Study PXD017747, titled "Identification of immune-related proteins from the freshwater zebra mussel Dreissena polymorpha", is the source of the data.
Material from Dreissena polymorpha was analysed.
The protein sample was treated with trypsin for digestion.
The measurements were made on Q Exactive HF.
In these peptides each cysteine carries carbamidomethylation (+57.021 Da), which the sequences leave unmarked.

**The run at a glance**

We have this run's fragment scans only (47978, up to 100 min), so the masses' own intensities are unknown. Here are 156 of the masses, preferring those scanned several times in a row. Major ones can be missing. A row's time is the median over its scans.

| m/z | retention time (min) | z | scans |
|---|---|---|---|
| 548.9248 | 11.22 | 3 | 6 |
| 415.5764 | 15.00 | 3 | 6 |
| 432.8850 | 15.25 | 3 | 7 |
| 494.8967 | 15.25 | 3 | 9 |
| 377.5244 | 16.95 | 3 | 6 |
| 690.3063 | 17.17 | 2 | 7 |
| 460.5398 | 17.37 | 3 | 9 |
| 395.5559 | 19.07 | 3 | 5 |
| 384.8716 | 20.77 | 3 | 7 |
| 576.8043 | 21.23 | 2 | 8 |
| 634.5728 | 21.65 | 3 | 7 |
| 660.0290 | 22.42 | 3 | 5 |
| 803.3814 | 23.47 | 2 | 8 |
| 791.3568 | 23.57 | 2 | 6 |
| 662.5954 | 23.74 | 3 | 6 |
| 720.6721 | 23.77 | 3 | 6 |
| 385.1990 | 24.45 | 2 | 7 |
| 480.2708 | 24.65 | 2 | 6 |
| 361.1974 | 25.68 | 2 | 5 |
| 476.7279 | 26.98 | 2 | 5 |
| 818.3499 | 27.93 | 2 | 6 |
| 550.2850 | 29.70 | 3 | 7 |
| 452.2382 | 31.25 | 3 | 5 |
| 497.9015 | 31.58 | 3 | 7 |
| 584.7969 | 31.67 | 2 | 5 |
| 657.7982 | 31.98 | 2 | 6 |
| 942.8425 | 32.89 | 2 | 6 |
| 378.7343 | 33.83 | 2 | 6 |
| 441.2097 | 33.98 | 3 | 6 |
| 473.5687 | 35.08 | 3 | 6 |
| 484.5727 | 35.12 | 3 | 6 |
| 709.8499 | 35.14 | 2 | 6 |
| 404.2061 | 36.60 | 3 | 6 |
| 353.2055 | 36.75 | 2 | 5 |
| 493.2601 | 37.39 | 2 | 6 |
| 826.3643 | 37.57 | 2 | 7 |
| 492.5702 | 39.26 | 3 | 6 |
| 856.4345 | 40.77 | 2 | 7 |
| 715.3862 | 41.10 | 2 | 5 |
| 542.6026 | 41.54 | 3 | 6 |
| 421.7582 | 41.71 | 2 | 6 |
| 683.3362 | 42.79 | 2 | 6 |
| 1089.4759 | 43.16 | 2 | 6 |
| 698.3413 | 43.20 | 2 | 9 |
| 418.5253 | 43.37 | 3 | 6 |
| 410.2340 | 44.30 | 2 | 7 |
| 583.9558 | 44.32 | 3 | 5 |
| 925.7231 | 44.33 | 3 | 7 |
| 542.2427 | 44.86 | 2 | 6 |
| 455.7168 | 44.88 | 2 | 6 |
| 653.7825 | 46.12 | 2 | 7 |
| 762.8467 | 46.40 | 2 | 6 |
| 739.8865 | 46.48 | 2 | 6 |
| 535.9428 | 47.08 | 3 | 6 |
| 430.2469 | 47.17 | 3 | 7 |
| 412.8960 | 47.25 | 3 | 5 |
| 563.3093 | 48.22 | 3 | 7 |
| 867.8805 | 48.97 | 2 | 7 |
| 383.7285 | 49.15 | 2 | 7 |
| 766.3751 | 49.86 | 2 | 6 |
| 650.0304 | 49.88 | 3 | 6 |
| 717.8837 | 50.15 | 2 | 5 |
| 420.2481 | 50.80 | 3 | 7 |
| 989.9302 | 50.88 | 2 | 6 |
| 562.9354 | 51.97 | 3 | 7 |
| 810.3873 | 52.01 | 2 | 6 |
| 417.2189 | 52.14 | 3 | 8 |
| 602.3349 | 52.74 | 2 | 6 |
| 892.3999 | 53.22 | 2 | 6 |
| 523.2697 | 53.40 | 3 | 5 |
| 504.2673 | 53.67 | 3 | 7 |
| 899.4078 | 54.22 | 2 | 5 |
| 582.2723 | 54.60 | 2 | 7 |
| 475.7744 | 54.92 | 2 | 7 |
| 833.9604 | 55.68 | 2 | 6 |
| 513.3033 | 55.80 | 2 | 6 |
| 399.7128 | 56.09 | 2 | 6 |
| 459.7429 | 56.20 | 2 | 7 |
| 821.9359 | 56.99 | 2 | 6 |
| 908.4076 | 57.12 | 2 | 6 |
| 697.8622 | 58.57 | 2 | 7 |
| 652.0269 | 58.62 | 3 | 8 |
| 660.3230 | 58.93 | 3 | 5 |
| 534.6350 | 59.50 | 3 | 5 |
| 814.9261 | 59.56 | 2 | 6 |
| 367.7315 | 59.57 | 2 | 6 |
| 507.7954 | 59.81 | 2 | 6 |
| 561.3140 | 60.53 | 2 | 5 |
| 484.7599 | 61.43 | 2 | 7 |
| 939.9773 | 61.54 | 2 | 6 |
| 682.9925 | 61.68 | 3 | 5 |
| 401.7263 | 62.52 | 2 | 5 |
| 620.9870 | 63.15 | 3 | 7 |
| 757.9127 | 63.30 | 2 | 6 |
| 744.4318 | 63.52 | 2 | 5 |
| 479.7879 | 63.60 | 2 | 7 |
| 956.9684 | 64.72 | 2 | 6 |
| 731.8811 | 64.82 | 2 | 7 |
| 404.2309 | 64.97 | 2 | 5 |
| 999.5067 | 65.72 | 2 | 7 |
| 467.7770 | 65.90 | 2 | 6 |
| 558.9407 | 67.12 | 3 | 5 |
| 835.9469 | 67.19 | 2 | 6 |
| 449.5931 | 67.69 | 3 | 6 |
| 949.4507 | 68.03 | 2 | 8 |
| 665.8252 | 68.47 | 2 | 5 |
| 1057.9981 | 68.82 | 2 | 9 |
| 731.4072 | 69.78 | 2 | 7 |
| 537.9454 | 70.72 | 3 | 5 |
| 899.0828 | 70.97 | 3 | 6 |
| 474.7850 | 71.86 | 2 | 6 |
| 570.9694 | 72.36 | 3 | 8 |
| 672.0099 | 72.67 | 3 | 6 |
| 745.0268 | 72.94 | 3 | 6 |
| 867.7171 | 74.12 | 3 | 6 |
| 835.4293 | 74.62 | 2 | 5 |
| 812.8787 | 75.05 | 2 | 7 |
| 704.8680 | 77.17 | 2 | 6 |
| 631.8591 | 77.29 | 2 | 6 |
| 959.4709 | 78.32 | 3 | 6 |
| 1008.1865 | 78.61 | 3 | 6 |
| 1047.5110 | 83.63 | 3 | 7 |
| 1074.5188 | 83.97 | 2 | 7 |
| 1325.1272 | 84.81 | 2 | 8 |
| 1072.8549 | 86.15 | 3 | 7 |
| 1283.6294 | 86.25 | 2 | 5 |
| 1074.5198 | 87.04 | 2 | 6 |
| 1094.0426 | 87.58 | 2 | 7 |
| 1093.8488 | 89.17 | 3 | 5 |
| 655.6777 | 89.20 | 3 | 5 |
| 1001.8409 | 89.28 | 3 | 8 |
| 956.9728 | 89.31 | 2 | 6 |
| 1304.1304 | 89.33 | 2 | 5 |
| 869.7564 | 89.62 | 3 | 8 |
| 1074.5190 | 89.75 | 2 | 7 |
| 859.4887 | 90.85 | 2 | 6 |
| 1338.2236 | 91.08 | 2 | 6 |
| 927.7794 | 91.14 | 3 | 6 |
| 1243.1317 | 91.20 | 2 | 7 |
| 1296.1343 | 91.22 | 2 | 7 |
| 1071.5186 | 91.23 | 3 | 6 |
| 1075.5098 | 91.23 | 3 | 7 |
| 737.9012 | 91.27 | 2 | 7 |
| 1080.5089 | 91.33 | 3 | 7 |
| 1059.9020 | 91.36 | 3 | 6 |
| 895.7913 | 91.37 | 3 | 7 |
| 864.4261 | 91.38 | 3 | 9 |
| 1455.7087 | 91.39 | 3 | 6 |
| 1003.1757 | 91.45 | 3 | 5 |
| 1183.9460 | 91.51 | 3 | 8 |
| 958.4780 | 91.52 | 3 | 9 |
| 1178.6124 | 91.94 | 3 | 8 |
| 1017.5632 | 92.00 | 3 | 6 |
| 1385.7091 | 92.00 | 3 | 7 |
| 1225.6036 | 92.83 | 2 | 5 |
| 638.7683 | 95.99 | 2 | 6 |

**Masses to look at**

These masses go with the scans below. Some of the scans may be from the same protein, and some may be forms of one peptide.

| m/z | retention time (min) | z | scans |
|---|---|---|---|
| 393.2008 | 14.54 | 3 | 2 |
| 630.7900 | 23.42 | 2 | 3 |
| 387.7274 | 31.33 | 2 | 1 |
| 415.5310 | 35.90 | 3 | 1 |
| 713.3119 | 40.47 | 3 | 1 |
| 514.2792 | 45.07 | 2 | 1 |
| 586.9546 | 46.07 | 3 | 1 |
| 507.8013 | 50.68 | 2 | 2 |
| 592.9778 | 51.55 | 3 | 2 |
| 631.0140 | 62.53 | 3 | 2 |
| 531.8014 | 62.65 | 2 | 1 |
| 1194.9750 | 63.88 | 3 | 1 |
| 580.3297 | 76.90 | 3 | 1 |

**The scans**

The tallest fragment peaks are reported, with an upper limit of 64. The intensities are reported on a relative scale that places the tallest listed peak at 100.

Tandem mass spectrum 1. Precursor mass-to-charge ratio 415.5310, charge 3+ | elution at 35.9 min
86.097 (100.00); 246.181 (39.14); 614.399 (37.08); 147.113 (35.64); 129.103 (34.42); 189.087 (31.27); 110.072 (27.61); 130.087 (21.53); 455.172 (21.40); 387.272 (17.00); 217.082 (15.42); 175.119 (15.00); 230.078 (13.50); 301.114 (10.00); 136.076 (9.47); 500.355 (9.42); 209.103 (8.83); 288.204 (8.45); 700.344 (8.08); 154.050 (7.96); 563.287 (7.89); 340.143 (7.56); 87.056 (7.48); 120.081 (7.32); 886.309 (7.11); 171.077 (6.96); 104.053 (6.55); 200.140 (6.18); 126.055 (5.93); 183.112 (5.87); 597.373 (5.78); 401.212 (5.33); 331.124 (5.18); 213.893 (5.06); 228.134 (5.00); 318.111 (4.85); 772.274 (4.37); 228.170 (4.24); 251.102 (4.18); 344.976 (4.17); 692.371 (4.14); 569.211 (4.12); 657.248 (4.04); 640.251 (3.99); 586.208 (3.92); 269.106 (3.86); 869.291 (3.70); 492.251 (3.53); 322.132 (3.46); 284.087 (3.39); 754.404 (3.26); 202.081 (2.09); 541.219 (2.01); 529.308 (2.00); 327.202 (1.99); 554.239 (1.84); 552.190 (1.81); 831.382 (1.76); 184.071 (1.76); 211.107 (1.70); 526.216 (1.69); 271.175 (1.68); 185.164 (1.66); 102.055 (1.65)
Ranked matches:
1. INDAMHAMDVK, probability 99%
Protein: C1q domain-containing protein (DPMN_192709, A0A9D4BFD0)
Peaks accounted for: imm. L/I = 86.097 | y2 = 246.181 | y1 = 147.113 | y1-18 = 129.103 | imm. H = 110.072 | y1-17 = 130.087 | internal DAMH = 455.172 | internal ND = 230.078 | internal NDA = 301.114 | internal HA = 209.103 | y6 = 700.344 | y5 = 563.287 | internal AMH = 340.143 | imm. N = 87.056 | imm. M = 104.053 | a2 = 200.140 | b2 = 228.134 | internal DAM = 318.111 | y2-18 = 228.170 | internal MH = 269.106 | y4 = 492.251 | internal ND-28 = 202.081 | b10-17(2+) = 541.219 | y7 = 831.382 | b2-17 = 211.107

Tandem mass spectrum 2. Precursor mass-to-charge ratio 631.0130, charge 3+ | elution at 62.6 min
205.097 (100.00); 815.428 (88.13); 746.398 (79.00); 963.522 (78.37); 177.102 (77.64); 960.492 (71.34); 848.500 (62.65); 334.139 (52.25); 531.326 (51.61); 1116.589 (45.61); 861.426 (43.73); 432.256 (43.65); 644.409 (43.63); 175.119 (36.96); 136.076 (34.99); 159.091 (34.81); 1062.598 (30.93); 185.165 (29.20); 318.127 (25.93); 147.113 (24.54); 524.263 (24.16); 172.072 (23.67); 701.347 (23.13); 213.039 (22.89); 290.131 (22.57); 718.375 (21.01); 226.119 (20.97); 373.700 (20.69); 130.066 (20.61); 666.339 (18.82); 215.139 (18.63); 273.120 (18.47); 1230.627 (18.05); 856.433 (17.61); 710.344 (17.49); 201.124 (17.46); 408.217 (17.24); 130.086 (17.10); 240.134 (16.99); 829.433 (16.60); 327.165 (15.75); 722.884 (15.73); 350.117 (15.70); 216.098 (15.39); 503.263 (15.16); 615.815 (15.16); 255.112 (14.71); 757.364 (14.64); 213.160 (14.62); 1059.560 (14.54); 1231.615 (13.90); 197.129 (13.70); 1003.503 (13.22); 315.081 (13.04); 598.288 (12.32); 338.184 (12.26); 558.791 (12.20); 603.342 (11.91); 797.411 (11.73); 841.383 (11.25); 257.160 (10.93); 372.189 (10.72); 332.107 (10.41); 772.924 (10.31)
Ranked matches:
1. KQDLTDKVDGFLVTGVR, probability 99%
Protein: C1q domain-containing protein (DPMN_192709, A0A9D4BFD0)
Peaks accounted for: y9 = 963.522 | y8 = 848.500 | y5 = 531.326 | y4 = 432.256 | y6 = 644.409 | y1 = 175.119 | y10 = 1062.598 | b6 = 701.347 | b2-17 = 240.134 | b7 = 829.433 | b2 = 257.160 | b3 = 372.189
Probable co-eluting peptide: GFEIPDGGSALAK, charge 2, m/z 631.33; its peaks: y1 = 147.113 | b2 = 205.097 | b3 = 334.139 | y7 = 603.342 | y8 = 718.375 | y9 = 815.428

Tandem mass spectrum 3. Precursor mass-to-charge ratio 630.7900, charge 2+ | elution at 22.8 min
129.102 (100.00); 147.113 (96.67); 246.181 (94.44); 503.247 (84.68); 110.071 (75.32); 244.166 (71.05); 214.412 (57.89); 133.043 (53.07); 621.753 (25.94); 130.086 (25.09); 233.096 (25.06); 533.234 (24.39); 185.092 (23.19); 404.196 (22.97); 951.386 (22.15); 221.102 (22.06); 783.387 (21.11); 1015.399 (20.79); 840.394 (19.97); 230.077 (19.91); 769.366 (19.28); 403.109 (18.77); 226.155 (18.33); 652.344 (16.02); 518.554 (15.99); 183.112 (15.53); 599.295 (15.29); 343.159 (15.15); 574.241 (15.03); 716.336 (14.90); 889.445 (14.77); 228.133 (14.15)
Compared with scan 1, the neutral mass is about 15.99 Da heavier. Recurring here: scan 1's b2, y1 and y2. Shifted by that mass: scan 1's y6 to 716.336.
Ranked matches:
1. INDAMHAM(+15.99)DVK, probability 95%
Protein: C1q domain-containing protein (DPMN_192709, A0A9D4BFD0)
Peaks accounted for: y1-18 = 129.102 | y1 = 147.113 | y2 = 246.181 | imm. H = 110.071 | y1-17 = 130.086 | b9 = 1015.399 | b3 = 343.159 | y10(2+) = 574.241 | y6 = 716.336 | b2 = 228.133

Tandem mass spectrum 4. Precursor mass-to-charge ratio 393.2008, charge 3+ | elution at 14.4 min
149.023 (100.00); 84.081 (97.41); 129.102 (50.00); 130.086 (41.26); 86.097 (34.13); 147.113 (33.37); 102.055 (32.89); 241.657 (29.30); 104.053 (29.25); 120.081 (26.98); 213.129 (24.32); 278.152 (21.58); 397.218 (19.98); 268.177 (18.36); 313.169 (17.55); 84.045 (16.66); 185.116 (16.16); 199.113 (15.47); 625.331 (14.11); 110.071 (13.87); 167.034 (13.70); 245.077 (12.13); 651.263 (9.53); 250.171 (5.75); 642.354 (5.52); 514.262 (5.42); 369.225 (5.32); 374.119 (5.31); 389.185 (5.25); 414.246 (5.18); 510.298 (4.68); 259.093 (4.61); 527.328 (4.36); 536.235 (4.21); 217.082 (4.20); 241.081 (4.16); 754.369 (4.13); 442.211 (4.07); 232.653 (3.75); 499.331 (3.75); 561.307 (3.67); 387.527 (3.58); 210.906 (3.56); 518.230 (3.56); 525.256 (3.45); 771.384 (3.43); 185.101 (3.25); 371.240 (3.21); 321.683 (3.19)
Ranked matches:
1. KREIDEEMK, probability 99%
Protein: C1q domain-containing protein (DPMN_192709, A0A9D4BFD0)
Peaks accounted for: imm. K-17 = 84.081 | y1-18 = 129.102 | y1-17 = 130.086 | imm. L/I = 86.097 | y1 = 147.113 | imm. E = 102.055 | imm. M = 104.053 | y2 = 278.152 | b3-17 = 397.218 | b2-17 = 268.177 | b5-17(2+) = 313.169 | imm. E-18 = 84.045 | b3-17(2+) = 199.113 | b5-17 = 625.331 | y5 = 651.263 | b5 = 642.354 | internal REID = 514.262 | internal DEE = 374.119 | y3-18 = 389.185 | b3 = 414.246 | b4-17 = 510.298 | b4 = 527.328 | y4 = 536.235 | b6-17 = 754.369 | b7-17(2+) = 442.211 | a4 = 499.331 | p-17(3+) = 387.527 | y4-18 = 518.230 | y8(2+) = 525.256 | b5(2+) = 321.683

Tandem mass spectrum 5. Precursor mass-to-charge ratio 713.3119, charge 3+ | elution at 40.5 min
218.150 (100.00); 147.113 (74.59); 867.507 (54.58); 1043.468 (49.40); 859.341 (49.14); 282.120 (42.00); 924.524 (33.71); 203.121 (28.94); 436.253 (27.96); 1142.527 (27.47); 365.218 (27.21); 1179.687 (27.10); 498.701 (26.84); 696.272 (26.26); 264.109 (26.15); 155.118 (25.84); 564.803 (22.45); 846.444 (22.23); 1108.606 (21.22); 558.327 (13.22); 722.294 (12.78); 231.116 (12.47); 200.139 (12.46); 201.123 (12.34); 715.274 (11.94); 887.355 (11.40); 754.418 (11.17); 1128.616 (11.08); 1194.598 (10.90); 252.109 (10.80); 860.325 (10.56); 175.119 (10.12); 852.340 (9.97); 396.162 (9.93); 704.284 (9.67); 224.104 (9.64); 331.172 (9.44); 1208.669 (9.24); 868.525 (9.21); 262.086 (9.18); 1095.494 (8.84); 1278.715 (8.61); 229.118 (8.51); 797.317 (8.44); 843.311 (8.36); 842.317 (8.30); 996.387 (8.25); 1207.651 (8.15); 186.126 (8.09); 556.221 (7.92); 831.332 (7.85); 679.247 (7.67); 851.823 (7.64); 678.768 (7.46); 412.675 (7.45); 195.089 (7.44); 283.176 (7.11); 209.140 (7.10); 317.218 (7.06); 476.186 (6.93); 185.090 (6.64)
Ranked matches:
1. SGHNDANYHVCTSMQAFAK, probability 99%
Protein: C1q domain-containing protein (DPMN_192709, A0A9D4BFD0)
Peaks accounted for: y2 = 218.150 | y1 = 147.113 | y9 = 1043.468 | b8 = 859.341 | b3 = 282.120 | y4 = 436.253 | y10 = 1142.527 | y3 = 365.218 | b9(2+) = 498.701 | b7 = 696.272 | b3-18 = 264.109 | b13(2+) = 722.294 | y2-18 = 200.139 | y2-17 = 201.123 | b16(2+) = 887.355 | internal HN = 252.109 | b4 = 396.162 | internal CT = 262.086 | b15-17(2+) = 843.311 | b8-17 = 842.317 | b9 = 996.387 | b7-17 = 679.247 | b15(2+) = 851.823 | b12(2+) = 678.768 | internal GH = 195.089

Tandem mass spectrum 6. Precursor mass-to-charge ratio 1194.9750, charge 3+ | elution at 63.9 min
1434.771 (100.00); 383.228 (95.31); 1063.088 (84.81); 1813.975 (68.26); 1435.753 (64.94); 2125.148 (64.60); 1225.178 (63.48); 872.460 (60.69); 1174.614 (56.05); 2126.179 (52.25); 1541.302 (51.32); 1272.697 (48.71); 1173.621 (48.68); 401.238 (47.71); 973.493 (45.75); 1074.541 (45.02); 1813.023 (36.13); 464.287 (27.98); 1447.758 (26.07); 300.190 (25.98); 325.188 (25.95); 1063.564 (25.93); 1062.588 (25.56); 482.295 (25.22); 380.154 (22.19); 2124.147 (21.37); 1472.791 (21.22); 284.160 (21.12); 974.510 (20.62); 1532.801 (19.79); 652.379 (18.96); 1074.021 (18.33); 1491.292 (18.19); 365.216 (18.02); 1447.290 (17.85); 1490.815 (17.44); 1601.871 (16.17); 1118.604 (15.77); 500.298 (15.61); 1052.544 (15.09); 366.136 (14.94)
Ranked matches: none found

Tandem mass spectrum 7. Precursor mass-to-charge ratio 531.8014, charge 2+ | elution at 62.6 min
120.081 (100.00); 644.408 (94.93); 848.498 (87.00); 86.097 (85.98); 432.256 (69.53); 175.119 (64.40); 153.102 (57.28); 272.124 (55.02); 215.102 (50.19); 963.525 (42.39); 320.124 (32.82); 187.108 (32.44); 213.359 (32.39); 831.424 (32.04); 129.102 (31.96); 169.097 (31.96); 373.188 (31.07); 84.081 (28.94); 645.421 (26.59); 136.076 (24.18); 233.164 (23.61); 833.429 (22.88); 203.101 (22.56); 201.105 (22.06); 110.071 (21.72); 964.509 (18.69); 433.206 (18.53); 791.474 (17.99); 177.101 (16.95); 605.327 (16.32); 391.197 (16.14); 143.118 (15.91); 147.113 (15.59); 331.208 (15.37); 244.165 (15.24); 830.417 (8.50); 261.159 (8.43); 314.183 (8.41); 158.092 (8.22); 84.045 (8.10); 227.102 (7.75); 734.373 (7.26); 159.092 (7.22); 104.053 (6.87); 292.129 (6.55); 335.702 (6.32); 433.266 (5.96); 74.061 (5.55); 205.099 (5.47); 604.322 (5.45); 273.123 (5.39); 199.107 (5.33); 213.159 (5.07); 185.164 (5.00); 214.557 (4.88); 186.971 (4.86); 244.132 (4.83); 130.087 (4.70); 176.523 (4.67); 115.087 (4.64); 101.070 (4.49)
Compared with scan 2, this peptide measures about 828.43 Da lighter. The peaks in common include scan 2's y1, y4, y6, y8 and y9.
Ranked matches:
1. VDGFLVTGVR, probability 99%
Protein: C1q domain-containing protein (DPMN_192709, A0A9D4BFD0)
Peaks accounted for: imm. F = 120.081 | y6 = 644.408 | y8 = 848.498 | imm. L/I = 86.097 | y4 = 432.256 | y1 = 175.119 | b3 = 272.124 | b2 = 215.102 | y9 = 963.525 | internal DGF = 320.124 | a2 = 187.108 | internal FL-28 = 233.164 | internal DGFL = 433.206 | y7 = 791.474 | internal GF-28 = 177.101 | y3 = 331.208 | internal FL = 261.159 | y3-17 = 314.183 | y1-17 = 158.092 | imm. T = 74.061 | internal GF = 205.099 | internal LV = 213.159 | internal LV-28 = 185.164

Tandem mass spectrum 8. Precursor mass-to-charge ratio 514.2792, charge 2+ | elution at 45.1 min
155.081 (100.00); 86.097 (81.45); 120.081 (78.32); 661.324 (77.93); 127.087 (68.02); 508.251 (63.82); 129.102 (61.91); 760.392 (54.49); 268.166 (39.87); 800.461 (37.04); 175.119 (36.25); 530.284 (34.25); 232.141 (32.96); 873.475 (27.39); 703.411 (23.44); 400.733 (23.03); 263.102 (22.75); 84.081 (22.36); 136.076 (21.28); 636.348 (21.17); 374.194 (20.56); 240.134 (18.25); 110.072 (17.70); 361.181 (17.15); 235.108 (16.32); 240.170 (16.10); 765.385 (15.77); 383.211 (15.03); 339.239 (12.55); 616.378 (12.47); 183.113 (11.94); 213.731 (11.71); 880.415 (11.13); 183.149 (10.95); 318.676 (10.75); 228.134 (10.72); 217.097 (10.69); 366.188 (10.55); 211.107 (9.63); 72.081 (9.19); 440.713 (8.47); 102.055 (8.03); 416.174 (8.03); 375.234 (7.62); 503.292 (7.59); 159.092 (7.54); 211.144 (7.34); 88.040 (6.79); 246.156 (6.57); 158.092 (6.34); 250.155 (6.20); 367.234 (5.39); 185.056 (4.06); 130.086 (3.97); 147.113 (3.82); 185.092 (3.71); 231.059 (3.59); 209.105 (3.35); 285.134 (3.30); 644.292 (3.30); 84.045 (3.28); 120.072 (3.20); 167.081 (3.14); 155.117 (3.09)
Ranked matches:
1. GPLVMFHAR, probability 99%
Protein: C1q domain-containing protein (DPMN_192709, A0A9D4BFD0)
Peaks accounted for: b2 = 155.081 | imm. L/I = 86.097 | imm. F = 120.081 | y5 = 661.324 | a2 = 127.087 | y6 = 760.392 | b3 = 268.166 | y1 = 175.119 | y4 = 530.284 | y7 = 873.475 | imm. H = 110.072 | a3 = 240.170 | y3 = 383.211 | a4 = 339.239 | internal PL-28 = 183.149 | y3-17 = 366.188 | imm. V = 72.081 | internal MFH = 416.174 | internal PL = 211.144 | y2 = 246.156 | y1-17 = 158.092 | b3-18 = 250.155 | b4 = 367.234 | internal HA = 209.105 | internal FH = 285.134 | y5-17 = 644.292

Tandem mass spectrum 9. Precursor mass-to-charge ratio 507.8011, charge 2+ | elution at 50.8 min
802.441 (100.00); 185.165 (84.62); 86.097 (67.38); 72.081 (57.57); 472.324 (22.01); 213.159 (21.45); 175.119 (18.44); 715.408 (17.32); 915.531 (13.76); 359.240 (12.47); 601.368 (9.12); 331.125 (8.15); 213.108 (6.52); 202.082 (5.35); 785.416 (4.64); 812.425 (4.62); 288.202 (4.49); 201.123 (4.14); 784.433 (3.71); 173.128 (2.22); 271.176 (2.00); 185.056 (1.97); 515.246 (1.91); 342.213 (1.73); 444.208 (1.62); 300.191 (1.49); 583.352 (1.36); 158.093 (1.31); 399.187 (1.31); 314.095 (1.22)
Ranked matches:
1. VLSNELALR, probability 99%
Protein: C1q domain-containing protein (DPMN_192709, A0A9D4BFD0)
Peaks accounted for: y7 = 802.441 | a2 = 185.165 | imm. L/I = 86.097 | imm. V = 72.081 | y4 = 472.324 | b2 = 213.159 | y1 = 175.119 | y6 = 715.408 | y8 = 915.531 | y3 = 359.240 | y5 = 601.368 | internal SNE = 331.125 | internal SN = 202.082 | y7-17 = 785.416 | y2 = 288.202 | internal LS = 201.123 | y7-18 = 784.433 | internal LS-28 = 173.128 | y2-17 = 271.176 | y3-17 = 342.213 | internal LSNE = 444.208 | b3 = 300.191 | y5-18 = 583.352 | y1-17 = 158.093

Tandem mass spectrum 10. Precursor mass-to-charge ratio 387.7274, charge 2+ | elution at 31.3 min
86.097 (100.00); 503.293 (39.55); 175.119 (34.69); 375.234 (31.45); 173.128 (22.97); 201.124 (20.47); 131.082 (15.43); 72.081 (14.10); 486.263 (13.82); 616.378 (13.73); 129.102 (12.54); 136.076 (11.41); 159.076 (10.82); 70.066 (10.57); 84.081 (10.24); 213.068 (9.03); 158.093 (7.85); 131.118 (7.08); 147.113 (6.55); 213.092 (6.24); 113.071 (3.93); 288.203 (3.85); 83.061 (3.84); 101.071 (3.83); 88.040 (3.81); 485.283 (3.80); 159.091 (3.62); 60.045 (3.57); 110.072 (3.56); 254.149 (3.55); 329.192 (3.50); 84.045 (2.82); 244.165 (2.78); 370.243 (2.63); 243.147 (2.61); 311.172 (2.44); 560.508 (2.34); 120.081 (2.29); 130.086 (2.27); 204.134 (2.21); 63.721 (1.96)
Ranked matches:
1. ASLQSLR, probability 95%
Protein: C1q domain-containing protein (DPMN_192709, A0A9D4BFD0)
Peaks accounted for: imm. L/I = 86.097 | y4 = 503.293 | y1 = 175.119 | y3 = 375.234 | internal SL-28 = 173.128 | internal SL = 201.124 | a2 = 131.082 | y4-17 = 486.263 | y5 = 616.378 | b2 = 159.076 | y1-17 = 158.093 | y2 = 288.203 | imm. Q = 101.071 | y4-18 = 485.283 | imm. S = 60.045 | b3-18 = 254.149 | imm. Q-17 = 84.045 | a3 = 244.165 | y4-18(2+) = 243.147

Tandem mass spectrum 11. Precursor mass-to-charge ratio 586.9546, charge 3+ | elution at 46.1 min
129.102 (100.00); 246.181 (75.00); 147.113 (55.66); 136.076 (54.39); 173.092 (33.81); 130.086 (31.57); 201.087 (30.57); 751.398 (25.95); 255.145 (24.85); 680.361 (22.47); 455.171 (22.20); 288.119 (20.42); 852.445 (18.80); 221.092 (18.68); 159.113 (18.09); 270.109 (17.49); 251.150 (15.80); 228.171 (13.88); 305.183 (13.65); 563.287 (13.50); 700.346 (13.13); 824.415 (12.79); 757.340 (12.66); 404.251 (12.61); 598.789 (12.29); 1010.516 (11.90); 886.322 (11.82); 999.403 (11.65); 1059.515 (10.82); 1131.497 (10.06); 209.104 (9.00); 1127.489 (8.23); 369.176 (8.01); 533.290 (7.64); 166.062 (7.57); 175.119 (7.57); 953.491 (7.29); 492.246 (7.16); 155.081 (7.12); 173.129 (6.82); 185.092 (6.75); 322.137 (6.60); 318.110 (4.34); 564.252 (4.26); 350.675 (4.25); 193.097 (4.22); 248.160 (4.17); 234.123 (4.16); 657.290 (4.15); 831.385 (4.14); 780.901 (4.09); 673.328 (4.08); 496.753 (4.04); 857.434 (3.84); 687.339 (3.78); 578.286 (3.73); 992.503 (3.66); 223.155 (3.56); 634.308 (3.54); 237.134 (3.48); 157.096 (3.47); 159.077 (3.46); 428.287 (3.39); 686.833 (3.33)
Compared with scan 1, the neutral mass is about 514.27 Da heavier. The peaks in common include scan 1's y1, y2, y4, y5, y6 and y7.
Ranked matches:
1. AESVKINDAMHAMDVK, probability 99%
Protein: C1q domain-containing protein (DPMN_192709, A0A9D4BFD0)
Peaks accounted for: y1-18 = 129.102 | y2 = 246.181 | y1 = 147.113 | a2 = 173.092 | y1-17 = 130.086 | b2 = 201.087 | internal DAMH = 455.171 | b3 = 288.119 | b3-18 = 270.109 | y2-18 = 228.171 | y5 = 563.287 | y6 = 700.346 | b14(2+) = 757.340 | b11(2+) = 598.789 | b10 = 1059.515 | y10 = 1131.497 | internal HA = 209.104 | b4-18 = 369.176 | y4 = 492.246 | internal DAM = 318.110 | y6(2+) = 350.675 | y7 = 831.385 | b8 = 857.434 | y12(2+) M+1 = 687.339 | b12(2+) = 634.308 | internal SVKI = 428.287 | y12(2+) = 686.833

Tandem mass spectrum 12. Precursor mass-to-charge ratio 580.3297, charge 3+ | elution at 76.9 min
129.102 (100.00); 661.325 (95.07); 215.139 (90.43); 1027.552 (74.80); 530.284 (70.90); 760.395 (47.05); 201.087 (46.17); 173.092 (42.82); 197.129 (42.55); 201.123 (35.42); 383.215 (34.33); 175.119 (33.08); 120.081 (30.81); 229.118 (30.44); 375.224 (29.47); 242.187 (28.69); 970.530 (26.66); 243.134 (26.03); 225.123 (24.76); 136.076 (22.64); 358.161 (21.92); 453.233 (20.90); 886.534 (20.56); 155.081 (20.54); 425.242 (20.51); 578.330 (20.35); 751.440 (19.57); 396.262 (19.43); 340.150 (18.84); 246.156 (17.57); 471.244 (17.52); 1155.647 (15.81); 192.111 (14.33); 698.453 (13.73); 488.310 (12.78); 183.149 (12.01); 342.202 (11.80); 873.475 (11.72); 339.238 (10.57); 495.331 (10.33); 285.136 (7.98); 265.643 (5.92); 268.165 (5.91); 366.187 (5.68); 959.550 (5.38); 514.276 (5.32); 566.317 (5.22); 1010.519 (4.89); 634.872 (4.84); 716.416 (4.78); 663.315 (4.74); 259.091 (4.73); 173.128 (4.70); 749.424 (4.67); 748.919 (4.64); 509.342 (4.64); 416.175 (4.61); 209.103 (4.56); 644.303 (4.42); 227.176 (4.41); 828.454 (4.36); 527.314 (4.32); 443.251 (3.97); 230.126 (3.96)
Against scan 8, the neutral mass is about 711.42 Da heavier. Recurring here: that scan's y1, y2, y3, y4, y5, y6 and y7.
Ranked matches:
1. ELDILKGPLVMFHAR, probability 99%
Protein: C1q domain-containing protein (DPMN_192709, A0A9D4BFD0)
Peaks accounted for: y5 = 661.325 | a2 = 215.139 | y9 = 1027.552 | y4 = 530.284 | y6 = 760.395 | internal LD-28 = 201.123 | y3 = 383.215 | y1 = 175.119 | imm. F = 120.081 | internal LD = 229.118 | internal LK = 242.187 | y8 = 970.530 | b2 = 243.134 | b2-18 = 225.123 | b3 = 358.161 | b4-18 = 453.233 | internal GP = 155.081 | b8-17(2+) = 425.242 | y10(2+) = 578.330 | b7-18 = 751.440 | internal LKGP = 396.262 | b3-18 = 340.150 | y2 = 246.156 | b4 = 471.244 | y10 = 1155.647 | y3(2+) = 192.111 | internal LDI = 342.202 | y7 = 873.475 | internal FH = 285.136 | y4(2+) = 265.643 | internal GPL = 268.165 | y3-17 = 366.187 | y9(2+) = 514.276 | b5-18 = 566.317 | y9-17 = 1010.519 | y11(2+) = 634.872 | y13(2+) M+1 = 749.424 | y13(2+) = 748.919 | internal MFH = 416.175 | internal HA = 209.103 | y5-17 = 644.303 | internal IL = 227.176 | a4 = 443.251

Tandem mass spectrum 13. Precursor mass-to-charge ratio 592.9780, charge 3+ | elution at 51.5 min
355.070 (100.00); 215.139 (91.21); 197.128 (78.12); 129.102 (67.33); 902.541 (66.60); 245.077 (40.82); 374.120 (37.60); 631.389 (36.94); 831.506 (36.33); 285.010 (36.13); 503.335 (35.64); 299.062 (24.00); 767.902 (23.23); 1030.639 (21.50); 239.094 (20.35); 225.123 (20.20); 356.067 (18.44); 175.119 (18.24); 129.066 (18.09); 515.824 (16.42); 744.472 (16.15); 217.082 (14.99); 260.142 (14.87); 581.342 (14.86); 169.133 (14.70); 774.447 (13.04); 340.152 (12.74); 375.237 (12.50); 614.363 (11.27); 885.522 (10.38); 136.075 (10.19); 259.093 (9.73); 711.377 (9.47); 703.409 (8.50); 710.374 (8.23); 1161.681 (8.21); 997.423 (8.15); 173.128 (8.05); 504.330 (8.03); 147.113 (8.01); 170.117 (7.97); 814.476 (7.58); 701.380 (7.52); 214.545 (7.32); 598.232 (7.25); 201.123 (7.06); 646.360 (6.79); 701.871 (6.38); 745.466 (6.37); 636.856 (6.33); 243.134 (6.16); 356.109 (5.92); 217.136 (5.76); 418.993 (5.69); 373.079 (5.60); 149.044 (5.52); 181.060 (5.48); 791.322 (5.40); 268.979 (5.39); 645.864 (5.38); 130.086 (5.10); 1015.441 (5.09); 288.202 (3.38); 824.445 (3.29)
Ranked matches:
1. EIDEEMKASLQSLRK, probability 99%
Protein: C1q domain-containing protein (DPMN_192709, A0A9D4BFD0)
Peaks accounted for: a2 = 215.139 | y1-18 = 129.102 | y8 = 902.541 | internal DE = 245.077 | internal DEE = 374.120 | y5 = 631.389 | y7 = 831.506 | y4 = 503.335 | y13(2+) = 767.902 | y9 = 1030.639 | b2-18 = 225.123 | y9(2+) = 515.824 | y6 = 744.472 | internal DE-28 = 217.082 | internal MK = 260.142 | y10(2+) = 581.342 | b3-18 = 340.152 | y5-17 = 614.363 | y8-17 = 885.522 | internal EE = 259.093 | y10 = 1161.681 | internal SL-28 = 173.128 | y1 = 147.113 | y7-17 = 814.476 | y12-18(2+) = 701.380 | b5-18 = 598.232 | internal SL = 201.123 | y11(2+) M+1 = 646.360 | y12-17(2+) = 701.871 | y11-18(2+) = 636.856 | b2 = 243.134 | internal DEE-18 = 356.109 | y11(2+) = 645.864 | y1-17 = 130.086 | b9-18 = 1015.441 | y14(2+) = 824.445

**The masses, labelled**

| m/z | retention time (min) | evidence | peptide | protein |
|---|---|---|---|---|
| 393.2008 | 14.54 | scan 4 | KREIDEEMK | C1q domain-containing protein (A0A9D4BFD0) |
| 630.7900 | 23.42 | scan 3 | INDAMHAM(+15.99)DVK | C1q domain-containing protein (A0A9D4BFD0) |
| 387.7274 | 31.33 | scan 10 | ASLQSLR | C1q domain-containing protein (A0A9D4BFD0) |
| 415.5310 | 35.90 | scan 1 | INDAMHAMDVK | C1q domain-containing protein (A0A9D4BFD0) |
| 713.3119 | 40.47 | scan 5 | SGHNDANYHVCTSMQAFAK | C1q domain-containing protein (A0A9D4BFD0) |
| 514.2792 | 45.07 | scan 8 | GPLVMFHAR | C1q domain-containing protein (A0A9D4BFD0) |
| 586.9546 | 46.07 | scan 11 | AESVKINDAMHAMDVK | C1q domain-containing protein (A0A9D4BFD0) |
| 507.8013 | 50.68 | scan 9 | VLSNELALR | C1q domain-containing protein (A0A9D4BFD0) |
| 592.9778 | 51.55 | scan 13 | EIDEEMKASLQSLRK | C1q domain-containing protein (A0A9D4BFD0) |
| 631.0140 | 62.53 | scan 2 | KQDLTDKVDGFLVTGVR | C1q domain-containing protein (A0A9D4BFD0) |
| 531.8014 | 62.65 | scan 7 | VDGFLVTGVR | C1q domain-containing protein (A0A9D4BFD0) |
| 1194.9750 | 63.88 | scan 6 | unlabelled | - |
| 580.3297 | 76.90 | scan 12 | ELDILKGPLVMFHAR | C1q domain-containing protein (A0A9D4BFD0) |

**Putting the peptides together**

- Scans 1, 2, 3, 4, 5, 7, 8, 9, 10, 11, 12 and 13: 11 peptides of C1q domain-containing protein (DPMN_192709, A0A9D4BFD0). These scans cover residues 40-48, 70-102, 108-124, 147-161 and 231-249 of its 285 residues.